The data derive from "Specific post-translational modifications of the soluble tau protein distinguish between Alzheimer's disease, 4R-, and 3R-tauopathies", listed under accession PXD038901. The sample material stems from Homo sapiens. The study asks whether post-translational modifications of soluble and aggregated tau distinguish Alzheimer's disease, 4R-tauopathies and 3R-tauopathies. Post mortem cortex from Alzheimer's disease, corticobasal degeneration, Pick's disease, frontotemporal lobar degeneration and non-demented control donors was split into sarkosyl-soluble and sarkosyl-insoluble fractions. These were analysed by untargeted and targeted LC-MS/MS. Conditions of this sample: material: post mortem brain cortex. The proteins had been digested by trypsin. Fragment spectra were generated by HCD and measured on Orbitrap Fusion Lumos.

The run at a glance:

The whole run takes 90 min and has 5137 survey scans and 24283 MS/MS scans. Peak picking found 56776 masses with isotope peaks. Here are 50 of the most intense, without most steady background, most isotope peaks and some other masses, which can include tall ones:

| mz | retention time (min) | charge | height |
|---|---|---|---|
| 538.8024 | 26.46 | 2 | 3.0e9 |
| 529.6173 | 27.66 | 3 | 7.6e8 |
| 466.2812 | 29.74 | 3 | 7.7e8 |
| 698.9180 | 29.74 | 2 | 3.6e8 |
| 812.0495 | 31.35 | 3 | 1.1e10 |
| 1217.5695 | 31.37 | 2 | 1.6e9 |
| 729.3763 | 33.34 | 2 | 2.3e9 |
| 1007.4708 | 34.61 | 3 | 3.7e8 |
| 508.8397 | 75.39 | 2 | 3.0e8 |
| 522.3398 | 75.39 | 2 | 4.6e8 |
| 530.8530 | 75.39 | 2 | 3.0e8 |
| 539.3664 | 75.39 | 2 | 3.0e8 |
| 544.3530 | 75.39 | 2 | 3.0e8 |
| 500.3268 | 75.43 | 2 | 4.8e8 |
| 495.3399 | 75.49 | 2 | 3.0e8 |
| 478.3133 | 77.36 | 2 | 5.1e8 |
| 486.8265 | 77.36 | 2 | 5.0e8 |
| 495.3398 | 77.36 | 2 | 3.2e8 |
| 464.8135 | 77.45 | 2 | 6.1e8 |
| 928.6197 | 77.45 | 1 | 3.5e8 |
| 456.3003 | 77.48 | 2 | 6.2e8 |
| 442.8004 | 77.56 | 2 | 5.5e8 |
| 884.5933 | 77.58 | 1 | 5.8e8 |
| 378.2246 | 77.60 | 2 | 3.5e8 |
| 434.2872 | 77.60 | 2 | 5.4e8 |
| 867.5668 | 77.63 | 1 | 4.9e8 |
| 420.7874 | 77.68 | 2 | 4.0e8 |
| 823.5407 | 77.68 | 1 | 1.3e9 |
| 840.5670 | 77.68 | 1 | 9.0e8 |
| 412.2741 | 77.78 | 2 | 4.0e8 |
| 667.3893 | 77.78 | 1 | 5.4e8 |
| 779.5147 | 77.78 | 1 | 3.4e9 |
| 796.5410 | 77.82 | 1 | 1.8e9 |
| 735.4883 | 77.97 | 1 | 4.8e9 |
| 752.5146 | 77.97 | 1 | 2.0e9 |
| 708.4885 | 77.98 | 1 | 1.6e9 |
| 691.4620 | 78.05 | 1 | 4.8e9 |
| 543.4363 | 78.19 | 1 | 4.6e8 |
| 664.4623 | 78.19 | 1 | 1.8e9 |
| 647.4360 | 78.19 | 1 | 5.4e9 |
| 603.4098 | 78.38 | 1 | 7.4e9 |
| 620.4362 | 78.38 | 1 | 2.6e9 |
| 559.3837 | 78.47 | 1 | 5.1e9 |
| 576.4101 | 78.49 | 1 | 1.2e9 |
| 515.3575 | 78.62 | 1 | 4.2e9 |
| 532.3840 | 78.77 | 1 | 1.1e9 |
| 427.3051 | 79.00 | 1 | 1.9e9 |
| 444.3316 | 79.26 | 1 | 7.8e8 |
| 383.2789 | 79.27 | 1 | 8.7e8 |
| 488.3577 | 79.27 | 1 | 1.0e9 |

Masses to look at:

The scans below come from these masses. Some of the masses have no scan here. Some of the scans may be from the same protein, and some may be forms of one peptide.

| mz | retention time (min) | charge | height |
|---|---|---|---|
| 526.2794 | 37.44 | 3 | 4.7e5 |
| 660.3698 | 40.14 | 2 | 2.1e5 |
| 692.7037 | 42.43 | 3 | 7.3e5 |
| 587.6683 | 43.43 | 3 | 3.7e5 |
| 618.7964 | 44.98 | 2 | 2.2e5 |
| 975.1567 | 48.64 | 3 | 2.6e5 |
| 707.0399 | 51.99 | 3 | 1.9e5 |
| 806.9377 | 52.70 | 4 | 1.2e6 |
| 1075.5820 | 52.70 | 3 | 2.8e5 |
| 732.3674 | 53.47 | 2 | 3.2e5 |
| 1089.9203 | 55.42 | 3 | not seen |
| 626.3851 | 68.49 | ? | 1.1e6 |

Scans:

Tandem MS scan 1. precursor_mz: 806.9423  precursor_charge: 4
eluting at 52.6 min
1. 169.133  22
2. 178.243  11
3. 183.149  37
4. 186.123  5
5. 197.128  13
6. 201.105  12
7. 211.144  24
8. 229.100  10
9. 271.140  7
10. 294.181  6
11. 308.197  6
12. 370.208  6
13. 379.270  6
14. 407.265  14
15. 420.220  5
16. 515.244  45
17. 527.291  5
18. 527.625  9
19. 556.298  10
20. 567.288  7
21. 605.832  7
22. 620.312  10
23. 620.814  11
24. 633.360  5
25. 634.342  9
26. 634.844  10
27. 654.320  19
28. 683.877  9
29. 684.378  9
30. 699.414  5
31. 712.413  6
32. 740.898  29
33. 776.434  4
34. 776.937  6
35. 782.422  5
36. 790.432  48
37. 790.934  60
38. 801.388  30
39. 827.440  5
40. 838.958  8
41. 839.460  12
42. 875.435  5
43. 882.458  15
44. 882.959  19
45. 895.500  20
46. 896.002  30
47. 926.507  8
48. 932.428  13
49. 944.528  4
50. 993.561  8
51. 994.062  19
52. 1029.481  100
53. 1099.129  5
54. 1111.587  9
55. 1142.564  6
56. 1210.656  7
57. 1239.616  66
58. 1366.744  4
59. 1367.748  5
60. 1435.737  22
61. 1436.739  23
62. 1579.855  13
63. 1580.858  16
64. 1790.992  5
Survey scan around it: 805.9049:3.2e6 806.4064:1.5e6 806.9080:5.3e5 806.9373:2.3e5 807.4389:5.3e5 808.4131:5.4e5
Fragment ions:
mz,ion
420.220,y4
567.288,y5
654.320,y6
801.388,y7
932.428,y8
1029.481,y9
515.244,y9^2+
1142.564,y10
1239.616,y11
620.312,y11^2+
1435.737,y13
712.413,b6
827.440,b7
926.507,b8
1111.587,b10
556.298,b10^2+
1210.656,b11
605.832,b11^2+
634.342,b12^2+
1366.744,b13
683.877,b13^2+
740.898,b14^2+
1579.855,b15
790.432,b15^2+
527.291,b15^3+
838.958,b16^2+
895.500,b17^2+
993.561,b19^2+
169.133,VP-28 internal
183.149,PI-28 internal
197.128,VP internal
201.105,PM-28 internal
211.144,PI internal
229.100,PM internal
271.140,GVN internal
294.181,PVP internal
308.197,PIP internal
370.208,VGVN internal
407.265,VPIP internal
527.625,b15^3+ iso1
620.814,y11^2+ iso1
634.844,b12^2+ iso1
684.378,b13^2+ iso1
790.934,b15^2+ iso1
839.460,b16^2+ iso1
896.002,b17^2+ iso1
1367.748,b13 iso1
1436.739,y13 iso1
1580.858,b15 iso1
Possible sequences:
1. KYAHLVDVGQVGVNVPIPVPLPMFSFTGSR: probable
Protein: Methylmalonate-semialdehyde/malonate-semialdehyde dehydrogenase [acylating], mitochondrial (ALDH6A1, Q02252)

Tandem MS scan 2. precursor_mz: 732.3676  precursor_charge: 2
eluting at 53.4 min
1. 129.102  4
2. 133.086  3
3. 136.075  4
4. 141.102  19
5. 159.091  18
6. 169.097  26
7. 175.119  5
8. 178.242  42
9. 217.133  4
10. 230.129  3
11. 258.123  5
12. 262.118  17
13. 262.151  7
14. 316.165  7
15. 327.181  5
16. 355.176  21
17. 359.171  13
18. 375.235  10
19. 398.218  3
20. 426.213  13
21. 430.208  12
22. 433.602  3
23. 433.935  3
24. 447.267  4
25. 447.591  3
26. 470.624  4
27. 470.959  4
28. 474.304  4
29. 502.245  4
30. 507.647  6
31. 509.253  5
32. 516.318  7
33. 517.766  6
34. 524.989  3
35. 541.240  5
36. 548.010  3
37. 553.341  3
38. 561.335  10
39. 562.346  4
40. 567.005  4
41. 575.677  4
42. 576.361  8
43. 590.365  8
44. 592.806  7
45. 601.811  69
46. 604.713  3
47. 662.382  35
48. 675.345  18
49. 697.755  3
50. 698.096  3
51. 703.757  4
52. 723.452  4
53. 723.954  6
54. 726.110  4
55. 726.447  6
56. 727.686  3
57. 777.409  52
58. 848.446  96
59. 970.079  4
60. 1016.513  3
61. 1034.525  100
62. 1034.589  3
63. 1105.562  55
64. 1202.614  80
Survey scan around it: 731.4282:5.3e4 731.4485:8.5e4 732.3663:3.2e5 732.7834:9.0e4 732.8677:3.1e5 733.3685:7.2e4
Fragment ions:
mz,ion
175.119,y1
262.151,y2
375.235,y3
474.304,y4
561.335,y5
662.382,y6
777.409,y7
848.446,y8
1034.525,y9
517.766,y9^2+
1105.562,y10
1202.614,y11
601.811,y11^2+
675.345,y12^2+
262.118,b2
359.171,b3
430.208,b4
1016.513,y9-18
509.253,y9-17^2+
592.806,y11-18^2+
141.102,PA-28 internal
169.097,PA internal
230.129,AW-28 internal
258.123,AW internal
316.165,FPA internal
355.176,PAW internal
426.213,PAWA internal
502.245,FPAW internal
541.240,PAWAD internal
159.091,imm. W
Possible sequences:
1. (+43.01)-AFPAWADTSVLSR: probable
Protein: Methylmalonate-semialdehyde/malonate-semialdehyde dehydrogenase [acylating], mitochondrial (ALDH6A1, Q02252)

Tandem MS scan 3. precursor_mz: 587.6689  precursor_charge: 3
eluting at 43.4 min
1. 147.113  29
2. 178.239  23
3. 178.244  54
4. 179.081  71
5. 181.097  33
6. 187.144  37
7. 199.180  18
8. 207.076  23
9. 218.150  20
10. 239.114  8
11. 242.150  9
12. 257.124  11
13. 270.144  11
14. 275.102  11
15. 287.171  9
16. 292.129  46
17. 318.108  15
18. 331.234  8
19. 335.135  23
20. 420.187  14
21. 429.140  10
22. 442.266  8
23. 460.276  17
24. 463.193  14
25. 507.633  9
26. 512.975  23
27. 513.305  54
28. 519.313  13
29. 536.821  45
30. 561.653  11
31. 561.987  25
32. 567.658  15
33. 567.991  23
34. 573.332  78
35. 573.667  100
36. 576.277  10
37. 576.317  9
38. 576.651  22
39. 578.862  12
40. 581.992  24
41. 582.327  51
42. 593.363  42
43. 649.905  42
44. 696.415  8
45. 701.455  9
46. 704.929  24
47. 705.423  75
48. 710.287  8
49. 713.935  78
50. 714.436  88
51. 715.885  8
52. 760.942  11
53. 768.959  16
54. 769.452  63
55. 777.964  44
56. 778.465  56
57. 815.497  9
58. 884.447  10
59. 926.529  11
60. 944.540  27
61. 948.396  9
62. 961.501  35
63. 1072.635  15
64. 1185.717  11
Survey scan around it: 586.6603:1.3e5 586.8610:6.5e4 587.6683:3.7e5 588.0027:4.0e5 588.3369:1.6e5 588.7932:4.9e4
Fragment ions:
mz,ion
147.113,y1
218.150,y2
331.234,y3
460.276,y4
701.455,y6
815.497,y7
944.540,y8
1072.635,y9
536.821,y9^2+
1185.717,y10
593.363,y10^2+
649.905,y11^2+
713.935,y12^2+
777.964,y13^2+
207.076,b1
335.135,b2
463.193,b3
576.277,b4
715.885,b11^2+
442.266,y4-18
926.529,y8-18
704.929,y12-18^2+
705.423,y12-17^2+
768.959,y13-18^2+
769.452,y13-17^2+
318.108,b2-17
179.081,a1
581.992,parent-17^3+
242.150,QL internal
257.124,QQ internal
582.327,parent-17^3+ iso1
714.436,y12^2+ iso1
778.465,y13^2+ iso1
Possible sequences:
1. (+43.01)-YQQLIKENLKEIAK: favoured
Protein: Methylmalonate-semialdehyde/malonate-semialdehyde dehydrogenase [acylating], mitochondrial (ALDH6A1, Q02252), if the peptide is right

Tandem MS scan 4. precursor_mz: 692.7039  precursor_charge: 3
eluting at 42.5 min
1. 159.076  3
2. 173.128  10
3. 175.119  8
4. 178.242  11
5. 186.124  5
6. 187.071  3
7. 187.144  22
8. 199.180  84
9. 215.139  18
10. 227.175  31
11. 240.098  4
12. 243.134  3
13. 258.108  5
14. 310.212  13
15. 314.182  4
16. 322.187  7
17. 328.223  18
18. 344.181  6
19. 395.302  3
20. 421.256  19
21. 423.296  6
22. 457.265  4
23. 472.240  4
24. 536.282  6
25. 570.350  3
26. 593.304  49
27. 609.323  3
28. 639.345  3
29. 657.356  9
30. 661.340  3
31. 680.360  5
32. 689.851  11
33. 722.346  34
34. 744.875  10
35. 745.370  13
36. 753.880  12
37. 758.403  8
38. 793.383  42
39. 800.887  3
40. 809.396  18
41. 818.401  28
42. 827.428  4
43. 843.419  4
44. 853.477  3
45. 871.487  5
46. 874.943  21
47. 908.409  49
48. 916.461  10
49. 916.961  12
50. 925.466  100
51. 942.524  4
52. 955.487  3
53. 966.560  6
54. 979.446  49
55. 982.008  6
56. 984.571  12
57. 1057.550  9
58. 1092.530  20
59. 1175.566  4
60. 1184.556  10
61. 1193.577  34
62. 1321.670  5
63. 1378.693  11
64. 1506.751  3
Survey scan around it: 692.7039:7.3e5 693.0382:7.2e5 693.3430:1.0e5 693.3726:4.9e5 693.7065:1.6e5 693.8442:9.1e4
Fragment ions:
mz,ion
175.119,y1
322.187,y2
421.256,y3
536.282,y4
593.304,y5
722.346,y6
793.383,y7
908.409,y8
979.446,y9
1092.530,y10
1193.577,y11
1321.670,y12
661.340,y12^2+
1378.693,y13
689.851,y13^2+
1506.751,y14
753.880,y14^2+
818.401,y15^2+
874.943,y16^2+
925.466,y17^2+
982.008,y18^2+
227.175,b2
328.223,b3
570.350,b5
984.571,b9
1175.566,y11-18
744.875,y14-18^2+
745.370,y14-17^2+
809.396,y15-18^2+
916.461,y17-18^2+
916.961,y17-17^2+
310.212,b3-18
423.296,b4-18
966.560,b9-18
199.180,a2
159.076,AD-28 internal
186.124,GK internal
187.071,AD internal
187.144,IT-28 internal
215.139,IT internal
240.098,EQ-18 internal
243.134,LE internal
258.108,EQ internal
314.182,QGK internal
344.181,TLE internal
457.265,ITLE internal
472.240,TLEQ internal
Possible sequences:
1. LITLEQGKTLADAEGDVFR: secure
Protein: Methylmalonate-semialdehyde/malonate-semialdehyde dehydrogenase [acylating], mitochondrial (ALDH6A1, Q02252)

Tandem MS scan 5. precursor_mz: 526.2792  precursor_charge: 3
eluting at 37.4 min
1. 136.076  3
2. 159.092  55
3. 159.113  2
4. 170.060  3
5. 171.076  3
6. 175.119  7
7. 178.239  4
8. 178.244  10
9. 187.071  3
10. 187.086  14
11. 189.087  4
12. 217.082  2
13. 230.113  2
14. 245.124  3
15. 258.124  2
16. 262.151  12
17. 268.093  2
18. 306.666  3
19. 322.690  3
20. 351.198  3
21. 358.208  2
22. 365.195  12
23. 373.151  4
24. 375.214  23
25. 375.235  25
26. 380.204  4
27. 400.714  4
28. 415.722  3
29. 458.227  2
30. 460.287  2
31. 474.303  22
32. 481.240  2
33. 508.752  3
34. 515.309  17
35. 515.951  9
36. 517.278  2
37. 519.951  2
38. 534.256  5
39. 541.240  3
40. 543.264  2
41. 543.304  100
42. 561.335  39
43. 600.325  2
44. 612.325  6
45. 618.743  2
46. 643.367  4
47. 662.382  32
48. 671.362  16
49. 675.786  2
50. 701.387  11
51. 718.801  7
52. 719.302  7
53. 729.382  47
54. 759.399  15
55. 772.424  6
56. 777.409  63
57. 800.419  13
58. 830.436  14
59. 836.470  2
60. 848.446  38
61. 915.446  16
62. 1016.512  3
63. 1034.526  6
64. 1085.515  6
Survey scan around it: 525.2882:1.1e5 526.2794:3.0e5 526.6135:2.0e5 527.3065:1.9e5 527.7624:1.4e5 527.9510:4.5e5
Relative to scan 2, this peptide measures about 113.10 Da heavier. Recurring here: that scan's y2, y3, y4, y5, y6, y7, y8 and y9. Shifted by that mass: that scan's b2 to 375.214 (b3 here), b4 to 543.304 (b5 here).
Fragment ions:
mz,ion
175.119,y1
262.151,y2
375.235,y3
474.303,y4
561.335,y5
662.382,y6
777.409,y7
848.446,y8
1034.526,y9
375.214,b3
543.304,b5
729.382,b6
365.195,b6^2+
800.419,b7
400.714,b7^2+
915.446,b8
458.227,b8^2+
508.752,b9^2+
245.124,y2-17
358.208,y3-17
322.690,y6-18^2+
759.399,y7-18
380.204,y7-18^2+
830.436,y8-18
415.722,y8-18^2+
1085.515,b10-18
543.264,b10-18^2+
515.309,a5
701.387,a6
772.424,a7
171.076,TS-18 internal
187.071,AD internal
189.087,TS internal
217.082,DT internal
258.124,AW internal
373.151,WAD internal
541.240,PAWAD internal
159.092,imm. W
Possible sequences:
1. RAFPAWADTSVLSR: secure
Protein: Methylmalonate-semialdehyde/malonate-semialdehyde dehydrogenase [acylating], mitochondrial (ALDH6A1, Q02252)

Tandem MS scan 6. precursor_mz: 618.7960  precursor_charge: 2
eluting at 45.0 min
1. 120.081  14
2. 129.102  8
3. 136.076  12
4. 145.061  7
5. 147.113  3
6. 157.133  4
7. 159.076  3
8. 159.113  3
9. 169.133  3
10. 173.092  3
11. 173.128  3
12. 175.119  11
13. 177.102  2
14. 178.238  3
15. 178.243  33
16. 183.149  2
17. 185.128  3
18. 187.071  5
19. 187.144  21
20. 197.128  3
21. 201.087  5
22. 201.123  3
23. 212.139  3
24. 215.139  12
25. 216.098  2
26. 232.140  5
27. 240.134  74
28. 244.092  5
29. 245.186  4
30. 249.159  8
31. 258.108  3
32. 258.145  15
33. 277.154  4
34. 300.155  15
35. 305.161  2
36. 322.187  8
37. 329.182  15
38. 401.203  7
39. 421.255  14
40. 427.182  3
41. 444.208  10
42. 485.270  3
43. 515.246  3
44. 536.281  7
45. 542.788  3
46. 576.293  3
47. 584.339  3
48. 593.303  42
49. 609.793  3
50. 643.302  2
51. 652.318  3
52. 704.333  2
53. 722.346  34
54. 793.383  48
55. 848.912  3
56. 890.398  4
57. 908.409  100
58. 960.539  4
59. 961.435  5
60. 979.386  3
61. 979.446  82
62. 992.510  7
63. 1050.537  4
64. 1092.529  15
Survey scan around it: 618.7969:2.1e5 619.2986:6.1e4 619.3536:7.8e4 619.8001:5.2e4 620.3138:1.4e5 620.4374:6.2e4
Compared with scan 4, the neutral mass is about 839.51 Da lighter. The peaks in common include that scan's y3, y4, y5, y6, y7, y8, y9 and y10. Moved by the same mass: scan 4's b9 to 145.061 (b1 here).
Fragment ions:
mz,ion
175.119,y1
322.187,y2
421.255,y3
536.281,y4
593.303,y5
722.346,y6
793.383,y7
908.409,y8
979.446,y9
1092.529,y10
145.061,b1
258.145,b2
329.182,b3
444.208,b4
515.246,b5
305.161,y2-17
704.333,y6-18
890.398,y8-18
961.435,y9-18
240.134,b2-18
609.793,parent-18^2+
157.133,LA-28 internal
159.076,AD-28 internal
173.092,AE-28 internal
185.128,LA internal
187.071,AD internal
201.087,AE internal
258.108,ADA internal
300.155,LAD internal
120.081,imm. F
Possible sequences:
1. (+43.01)-TLADAEGDVFR: probable
Protein: Methylmalonate-semialdehyde/malonate-semialdehyde dehydrogenase [acylating], mitochondrial (ALDH6A1, Q02252)

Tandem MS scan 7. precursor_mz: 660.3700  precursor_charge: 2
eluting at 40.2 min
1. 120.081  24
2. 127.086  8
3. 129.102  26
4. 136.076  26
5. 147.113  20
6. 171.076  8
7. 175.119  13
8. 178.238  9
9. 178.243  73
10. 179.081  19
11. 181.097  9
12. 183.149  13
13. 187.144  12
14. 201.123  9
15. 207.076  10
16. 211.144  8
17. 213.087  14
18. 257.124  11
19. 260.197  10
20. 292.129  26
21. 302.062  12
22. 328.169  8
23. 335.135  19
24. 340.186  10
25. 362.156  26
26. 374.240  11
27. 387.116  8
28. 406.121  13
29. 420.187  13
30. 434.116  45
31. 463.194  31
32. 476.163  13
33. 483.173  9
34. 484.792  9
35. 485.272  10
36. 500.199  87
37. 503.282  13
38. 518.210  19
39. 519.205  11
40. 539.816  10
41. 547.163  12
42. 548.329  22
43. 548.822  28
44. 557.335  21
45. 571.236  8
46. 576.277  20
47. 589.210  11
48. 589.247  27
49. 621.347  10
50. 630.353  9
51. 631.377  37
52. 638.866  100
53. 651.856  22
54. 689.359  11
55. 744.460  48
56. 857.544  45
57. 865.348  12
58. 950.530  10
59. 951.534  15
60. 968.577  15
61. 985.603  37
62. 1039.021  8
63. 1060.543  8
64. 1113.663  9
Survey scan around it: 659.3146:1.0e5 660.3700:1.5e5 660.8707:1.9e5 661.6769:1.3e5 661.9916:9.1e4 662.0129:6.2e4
Fragment ions:
mz,ion
147.113,y1
260.197,y2
374.240,y3
503.282,y4
631.377,y5
744.460,y6
857.544,y7
985.603,y8
1113.663,y9
557.335,y9^2+
207.076,b1
335.135,b2
463.194,b3
576.277,b4
689.359,b5
1060.543,b8
129.102,y1-18
485.272,y4-18
968.577,y8-17
484.792,y8-17^2+
548.329,y9-18^2+
548.822,y9-17^2+
179.081,a1
651.856,parent-17^2+
136.076,imm. Y
Possible sequences:
1. (+43.01)-YQQLIKENLK: probable
Protein: Methylmalonate-semialdehyde/malonate-semialdehyde dehydrogenase [acylating], mitochondrial (ALDH6A1, Q02252)

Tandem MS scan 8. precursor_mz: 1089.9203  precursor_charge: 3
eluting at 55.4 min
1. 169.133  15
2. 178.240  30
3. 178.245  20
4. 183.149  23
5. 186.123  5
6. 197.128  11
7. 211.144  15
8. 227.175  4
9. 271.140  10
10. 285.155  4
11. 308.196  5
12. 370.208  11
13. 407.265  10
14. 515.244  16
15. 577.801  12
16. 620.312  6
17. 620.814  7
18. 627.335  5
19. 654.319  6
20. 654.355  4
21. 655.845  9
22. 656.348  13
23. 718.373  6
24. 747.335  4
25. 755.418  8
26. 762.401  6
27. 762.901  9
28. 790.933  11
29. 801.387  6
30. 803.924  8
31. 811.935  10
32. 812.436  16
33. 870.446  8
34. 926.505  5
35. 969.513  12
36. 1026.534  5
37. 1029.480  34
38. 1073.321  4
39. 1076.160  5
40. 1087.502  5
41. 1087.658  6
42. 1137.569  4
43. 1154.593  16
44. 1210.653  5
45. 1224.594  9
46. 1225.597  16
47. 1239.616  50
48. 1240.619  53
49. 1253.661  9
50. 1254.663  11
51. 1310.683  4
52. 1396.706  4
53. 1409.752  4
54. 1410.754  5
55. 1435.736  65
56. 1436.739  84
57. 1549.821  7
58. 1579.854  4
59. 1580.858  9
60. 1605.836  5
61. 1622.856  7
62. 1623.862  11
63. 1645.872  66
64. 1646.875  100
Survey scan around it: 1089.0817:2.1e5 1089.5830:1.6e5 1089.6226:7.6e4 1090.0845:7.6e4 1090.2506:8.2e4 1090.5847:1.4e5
Relative to scan 1, the neutral mass is about 43.00 Da heavier. Shared peaks include that scan's y6, y7, y9, y9^2+, y11, y11^2+ and y13. Shifted by that mass, divided by the ion's charge: that scan's b6 to 755.418, b7 to 870.446, b8 to 969.513, b10 to 1154.593, b10^2+ to 577.801.
Fragment ions:
mz,ion
654.319,y6
801.387,y7
1029.480,y9
515.244,y9^2+
1239.616,y11
620.312,y11^2+
1435.736,y13
718.373,y13^2+
1645.872,y15
656.348,b5
755.418,b6
870.446,b7
969.513,b8
1026.534,b9
1154.593,b10
577.801,b10^2+
1253.661,b11
627.335,b11^2+
1310.683,b12
655.845,b12^2+
1409.752,b13
762.401,b14^2+
1622.856,b15
811.935,b15^2+
1137.569,b10-17
1605.836,b15-17
169.133,VP-28 internal
183.149,PI-28 internal
197.128,VP internal
211.144,PI internal
271.140,GVN internal
285.155,VGQ internal
308.196,PIP internal
370.208,VGVN internal
407.265,VPIP internal
620.814,y11^2+ iso1
762.901,b14^2+ iso1
812.436,b15^2+ iso1
1240.619,y11 iso1
1254.663,b11 iso1
1410.754,b13 iso1
1436.739,y13 iso1
1623.862,b15 iso1
1646.875,y15 iso1
Possible sequences:
1. K(+43.01)YAHLVDVGQVGVNVPIPVPLPMFSFTGSR: favoured
2. (+43.01)-KYAHLVDVGQVGVNVPIPVPLPMFSFTGSR: outside chance
Protein: Methylmalonate-semialdehyde/malonate-semialdehyde dehydrogenase [acylating], mitochondrial (ALDH6A1, Q02252), if the peptide is right

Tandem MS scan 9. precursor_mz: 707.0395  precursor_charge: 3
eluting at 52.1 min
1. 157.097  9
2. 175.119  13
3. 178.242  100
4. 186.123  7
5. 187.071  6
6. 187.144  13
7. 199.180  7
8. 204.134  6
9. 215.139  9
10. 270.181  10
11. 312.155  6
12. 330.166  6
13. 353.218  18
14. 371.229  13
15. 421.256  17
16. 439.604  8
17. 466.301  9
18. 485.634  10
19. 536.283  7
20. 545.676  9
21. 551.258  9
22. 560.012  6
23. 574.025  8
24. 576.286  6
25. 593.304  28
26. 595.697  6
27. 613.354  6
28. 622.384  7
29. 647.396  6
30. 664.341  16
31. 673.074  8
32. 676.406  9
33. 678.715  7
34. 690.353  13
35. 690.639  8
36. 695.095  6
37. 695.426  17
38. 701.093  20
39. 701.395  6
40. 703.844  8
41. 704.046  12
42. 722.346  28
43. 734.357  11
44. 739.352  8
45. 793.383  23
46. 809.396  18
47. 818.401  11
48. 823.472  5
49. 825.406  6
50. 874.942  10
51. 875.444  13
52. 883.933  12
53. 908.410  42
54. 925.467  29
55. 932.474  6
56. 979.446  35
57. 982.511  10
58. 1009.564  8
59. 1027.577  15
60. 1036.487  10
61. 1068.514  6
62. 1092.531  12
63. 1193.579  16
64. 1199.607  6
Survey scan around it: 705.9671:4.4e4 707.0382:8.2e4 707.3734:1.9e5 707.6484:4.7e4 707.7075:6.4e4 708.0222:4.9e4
Compared with scan 4, the neutral mass is about 43.01 Da heavier. The peaks in common include scan 4's y7, y8, y9, y10, y11, y15^2+, y16^2+ and y17^2+. Shifted by that mass: scan 4's b2 to 270.181, b3 to 371.229, b5 to 613.354, b9 to 1027.577.
Fragment ions:
mz,ion
175.119,y1
421.256,y3
536.283,y4
593.304,y5
722.346,y6
793.383,y7
908.410,y8
979.446,y9
1092.531,y10
1193.579,y11
818.401,y15^2+
874.942,y16^2+
925.467,y17^2+
157.097,b1
270.181,b2
371.229,b3
613.354,b5
1027.577,b9
809.396,y15-18^2+
353.218,b3-18
466.301,b4-18
1009.564,b9-18
186.123,GK internal
187.071,AD internal
187.144,IT-28 internal
215.139,IT internal
875.444,y16^2+ iso1
Possible sequences:
1. (+43.01)-LITLEQGKTLADAEGDVFR: probable
Protein: Methylmalonate-semialdehyde/malonate-semialdehyde dehydrogenase [acylating], mitochondrial (ALDH6A1, Q02252)

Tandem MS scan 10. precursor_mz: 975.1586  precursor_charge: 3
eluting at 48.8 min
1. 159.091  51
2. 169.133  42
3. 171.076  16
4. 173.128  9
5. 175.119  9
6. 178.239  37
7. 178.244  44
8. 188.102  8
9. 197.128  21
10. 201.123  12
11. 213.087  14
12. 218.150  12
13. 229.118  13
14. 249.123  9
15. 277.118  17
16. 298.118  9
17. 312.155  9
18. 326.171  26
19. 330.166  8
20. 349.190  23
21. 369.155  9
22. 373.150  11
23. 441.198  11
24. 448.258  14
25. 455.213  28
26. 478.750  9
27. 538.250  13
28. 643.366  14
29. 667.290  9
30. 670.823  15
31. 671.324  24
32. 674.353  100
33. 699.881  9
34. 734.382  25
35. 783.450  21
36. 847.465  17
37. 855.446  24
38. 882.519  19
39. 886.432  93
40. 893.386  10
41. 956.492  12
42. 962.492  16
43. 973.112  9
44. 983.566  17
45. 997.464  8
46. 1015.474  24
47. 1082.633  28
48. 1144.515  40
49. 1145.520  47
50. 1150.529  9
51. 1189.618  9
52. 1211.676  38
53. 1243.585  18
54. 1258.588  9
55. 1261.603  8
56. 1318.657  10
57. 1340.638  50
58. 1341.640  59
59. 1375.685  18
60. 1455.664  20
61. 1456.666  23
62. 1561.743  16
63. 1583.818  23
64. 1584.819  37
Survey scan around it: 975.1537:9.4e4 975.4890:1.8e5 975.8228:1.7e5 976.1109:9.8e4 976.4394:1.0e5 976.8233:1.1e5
Fragment ions:
mz,ion
218.150,y2
349.190,y3
448.258,y4
674.353,y6
886.432,y8
1015.474,y9
1144.515,y10
1243.585,y11
1340.638,y12
670.823,y12^2+
1455.664,y13
783.450,b7
882.519,b8
983.566,b9
1082.633,b10
1211.676,b11
1583.818,b14
201.123,y2-17
997.464,y9-18
169.133,PV-28 internal
197.128,PV internal
213.087,DP internal
229.118,VE internal
312.155,DPV internal
326.171,PVE internal
330.166,TVE internal
373.150,WAD internal
441.198,DPVE internal
455.213,PVEE internal
538.250,PDPEV internal
667.290,PVEEPD internal
159.091,imm. W
671.324,y12^2+ iso1
1145.520,y10 iso1
1341.640,y12 iso1
1456.666,y13 iso1
1584.819,b14 iso1
Possible sequences:
1. VKVWGNVVTVEWADPVEEPDPEVMAK: secure
Protein: Heterogeneous nuclear ribonucleoprotein R (HNRNPR, O43390)

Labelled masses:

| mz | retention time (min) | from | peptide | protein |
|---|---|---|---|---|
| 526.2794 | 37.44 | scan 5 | RAFPAWADTSVLSR | ALDH6A1 |
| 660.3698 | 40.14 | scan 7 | (+43.01)-YQQLIKENLK | ALDH6A1 |
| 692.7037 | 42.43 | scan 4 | LITLEQGKTLADAEGDVFR | ALDH6A1 |
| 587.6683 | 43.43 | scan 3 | (+43.01)-YQQLIKENLKEIAK (uncertain) | ALDH6A1, if the peptide is right |
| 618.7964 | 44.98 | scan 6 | (+43.01)-TLADAEGDVFR | ALDH6A1 |
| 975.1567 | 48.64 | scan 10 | VKVWGNVVTVEWADPVEEPDPEVMAK | HNRNPR |
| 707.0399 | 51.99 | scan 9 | (+43.01)-LITLEQGKTLADAEGDVFR | ALDH6A1 |
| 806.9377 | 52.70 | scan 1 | KYAHLVDVGQVGVNVPIPVPLPMFSFTGSR | ALDH6A1 |
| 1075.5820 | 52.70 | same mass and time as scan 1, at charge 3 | KYAHLVDVGQVGVNVPIPVPLPMFSFTGSR | ALDH6A1 |
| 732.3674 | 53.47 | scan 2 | (+43.01)-AFPAWADTSVLSR | ALDH6A1 |
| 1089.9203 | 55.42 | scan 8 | K(+43.01)YAHLVDVGQVGVNVPIPVPLPMFSFTGSR (uncertain) | ALDH6A1, if the peptide is right |
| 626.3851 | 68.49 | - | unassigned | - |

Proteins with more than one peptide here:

- Scans 1, 2, 4, 5, 6, 7 and 9: 6 peptides of Methylmalonate-semialdehyde/malonate-semialdehyde dehydrogenase [acylating], mitochondrial (ALDH6A1, Q02252). These scans cover residues 88-101, 108-117, 122-140 and 459-488 of its 535 residues. Scans 3 and 8 may belong here too.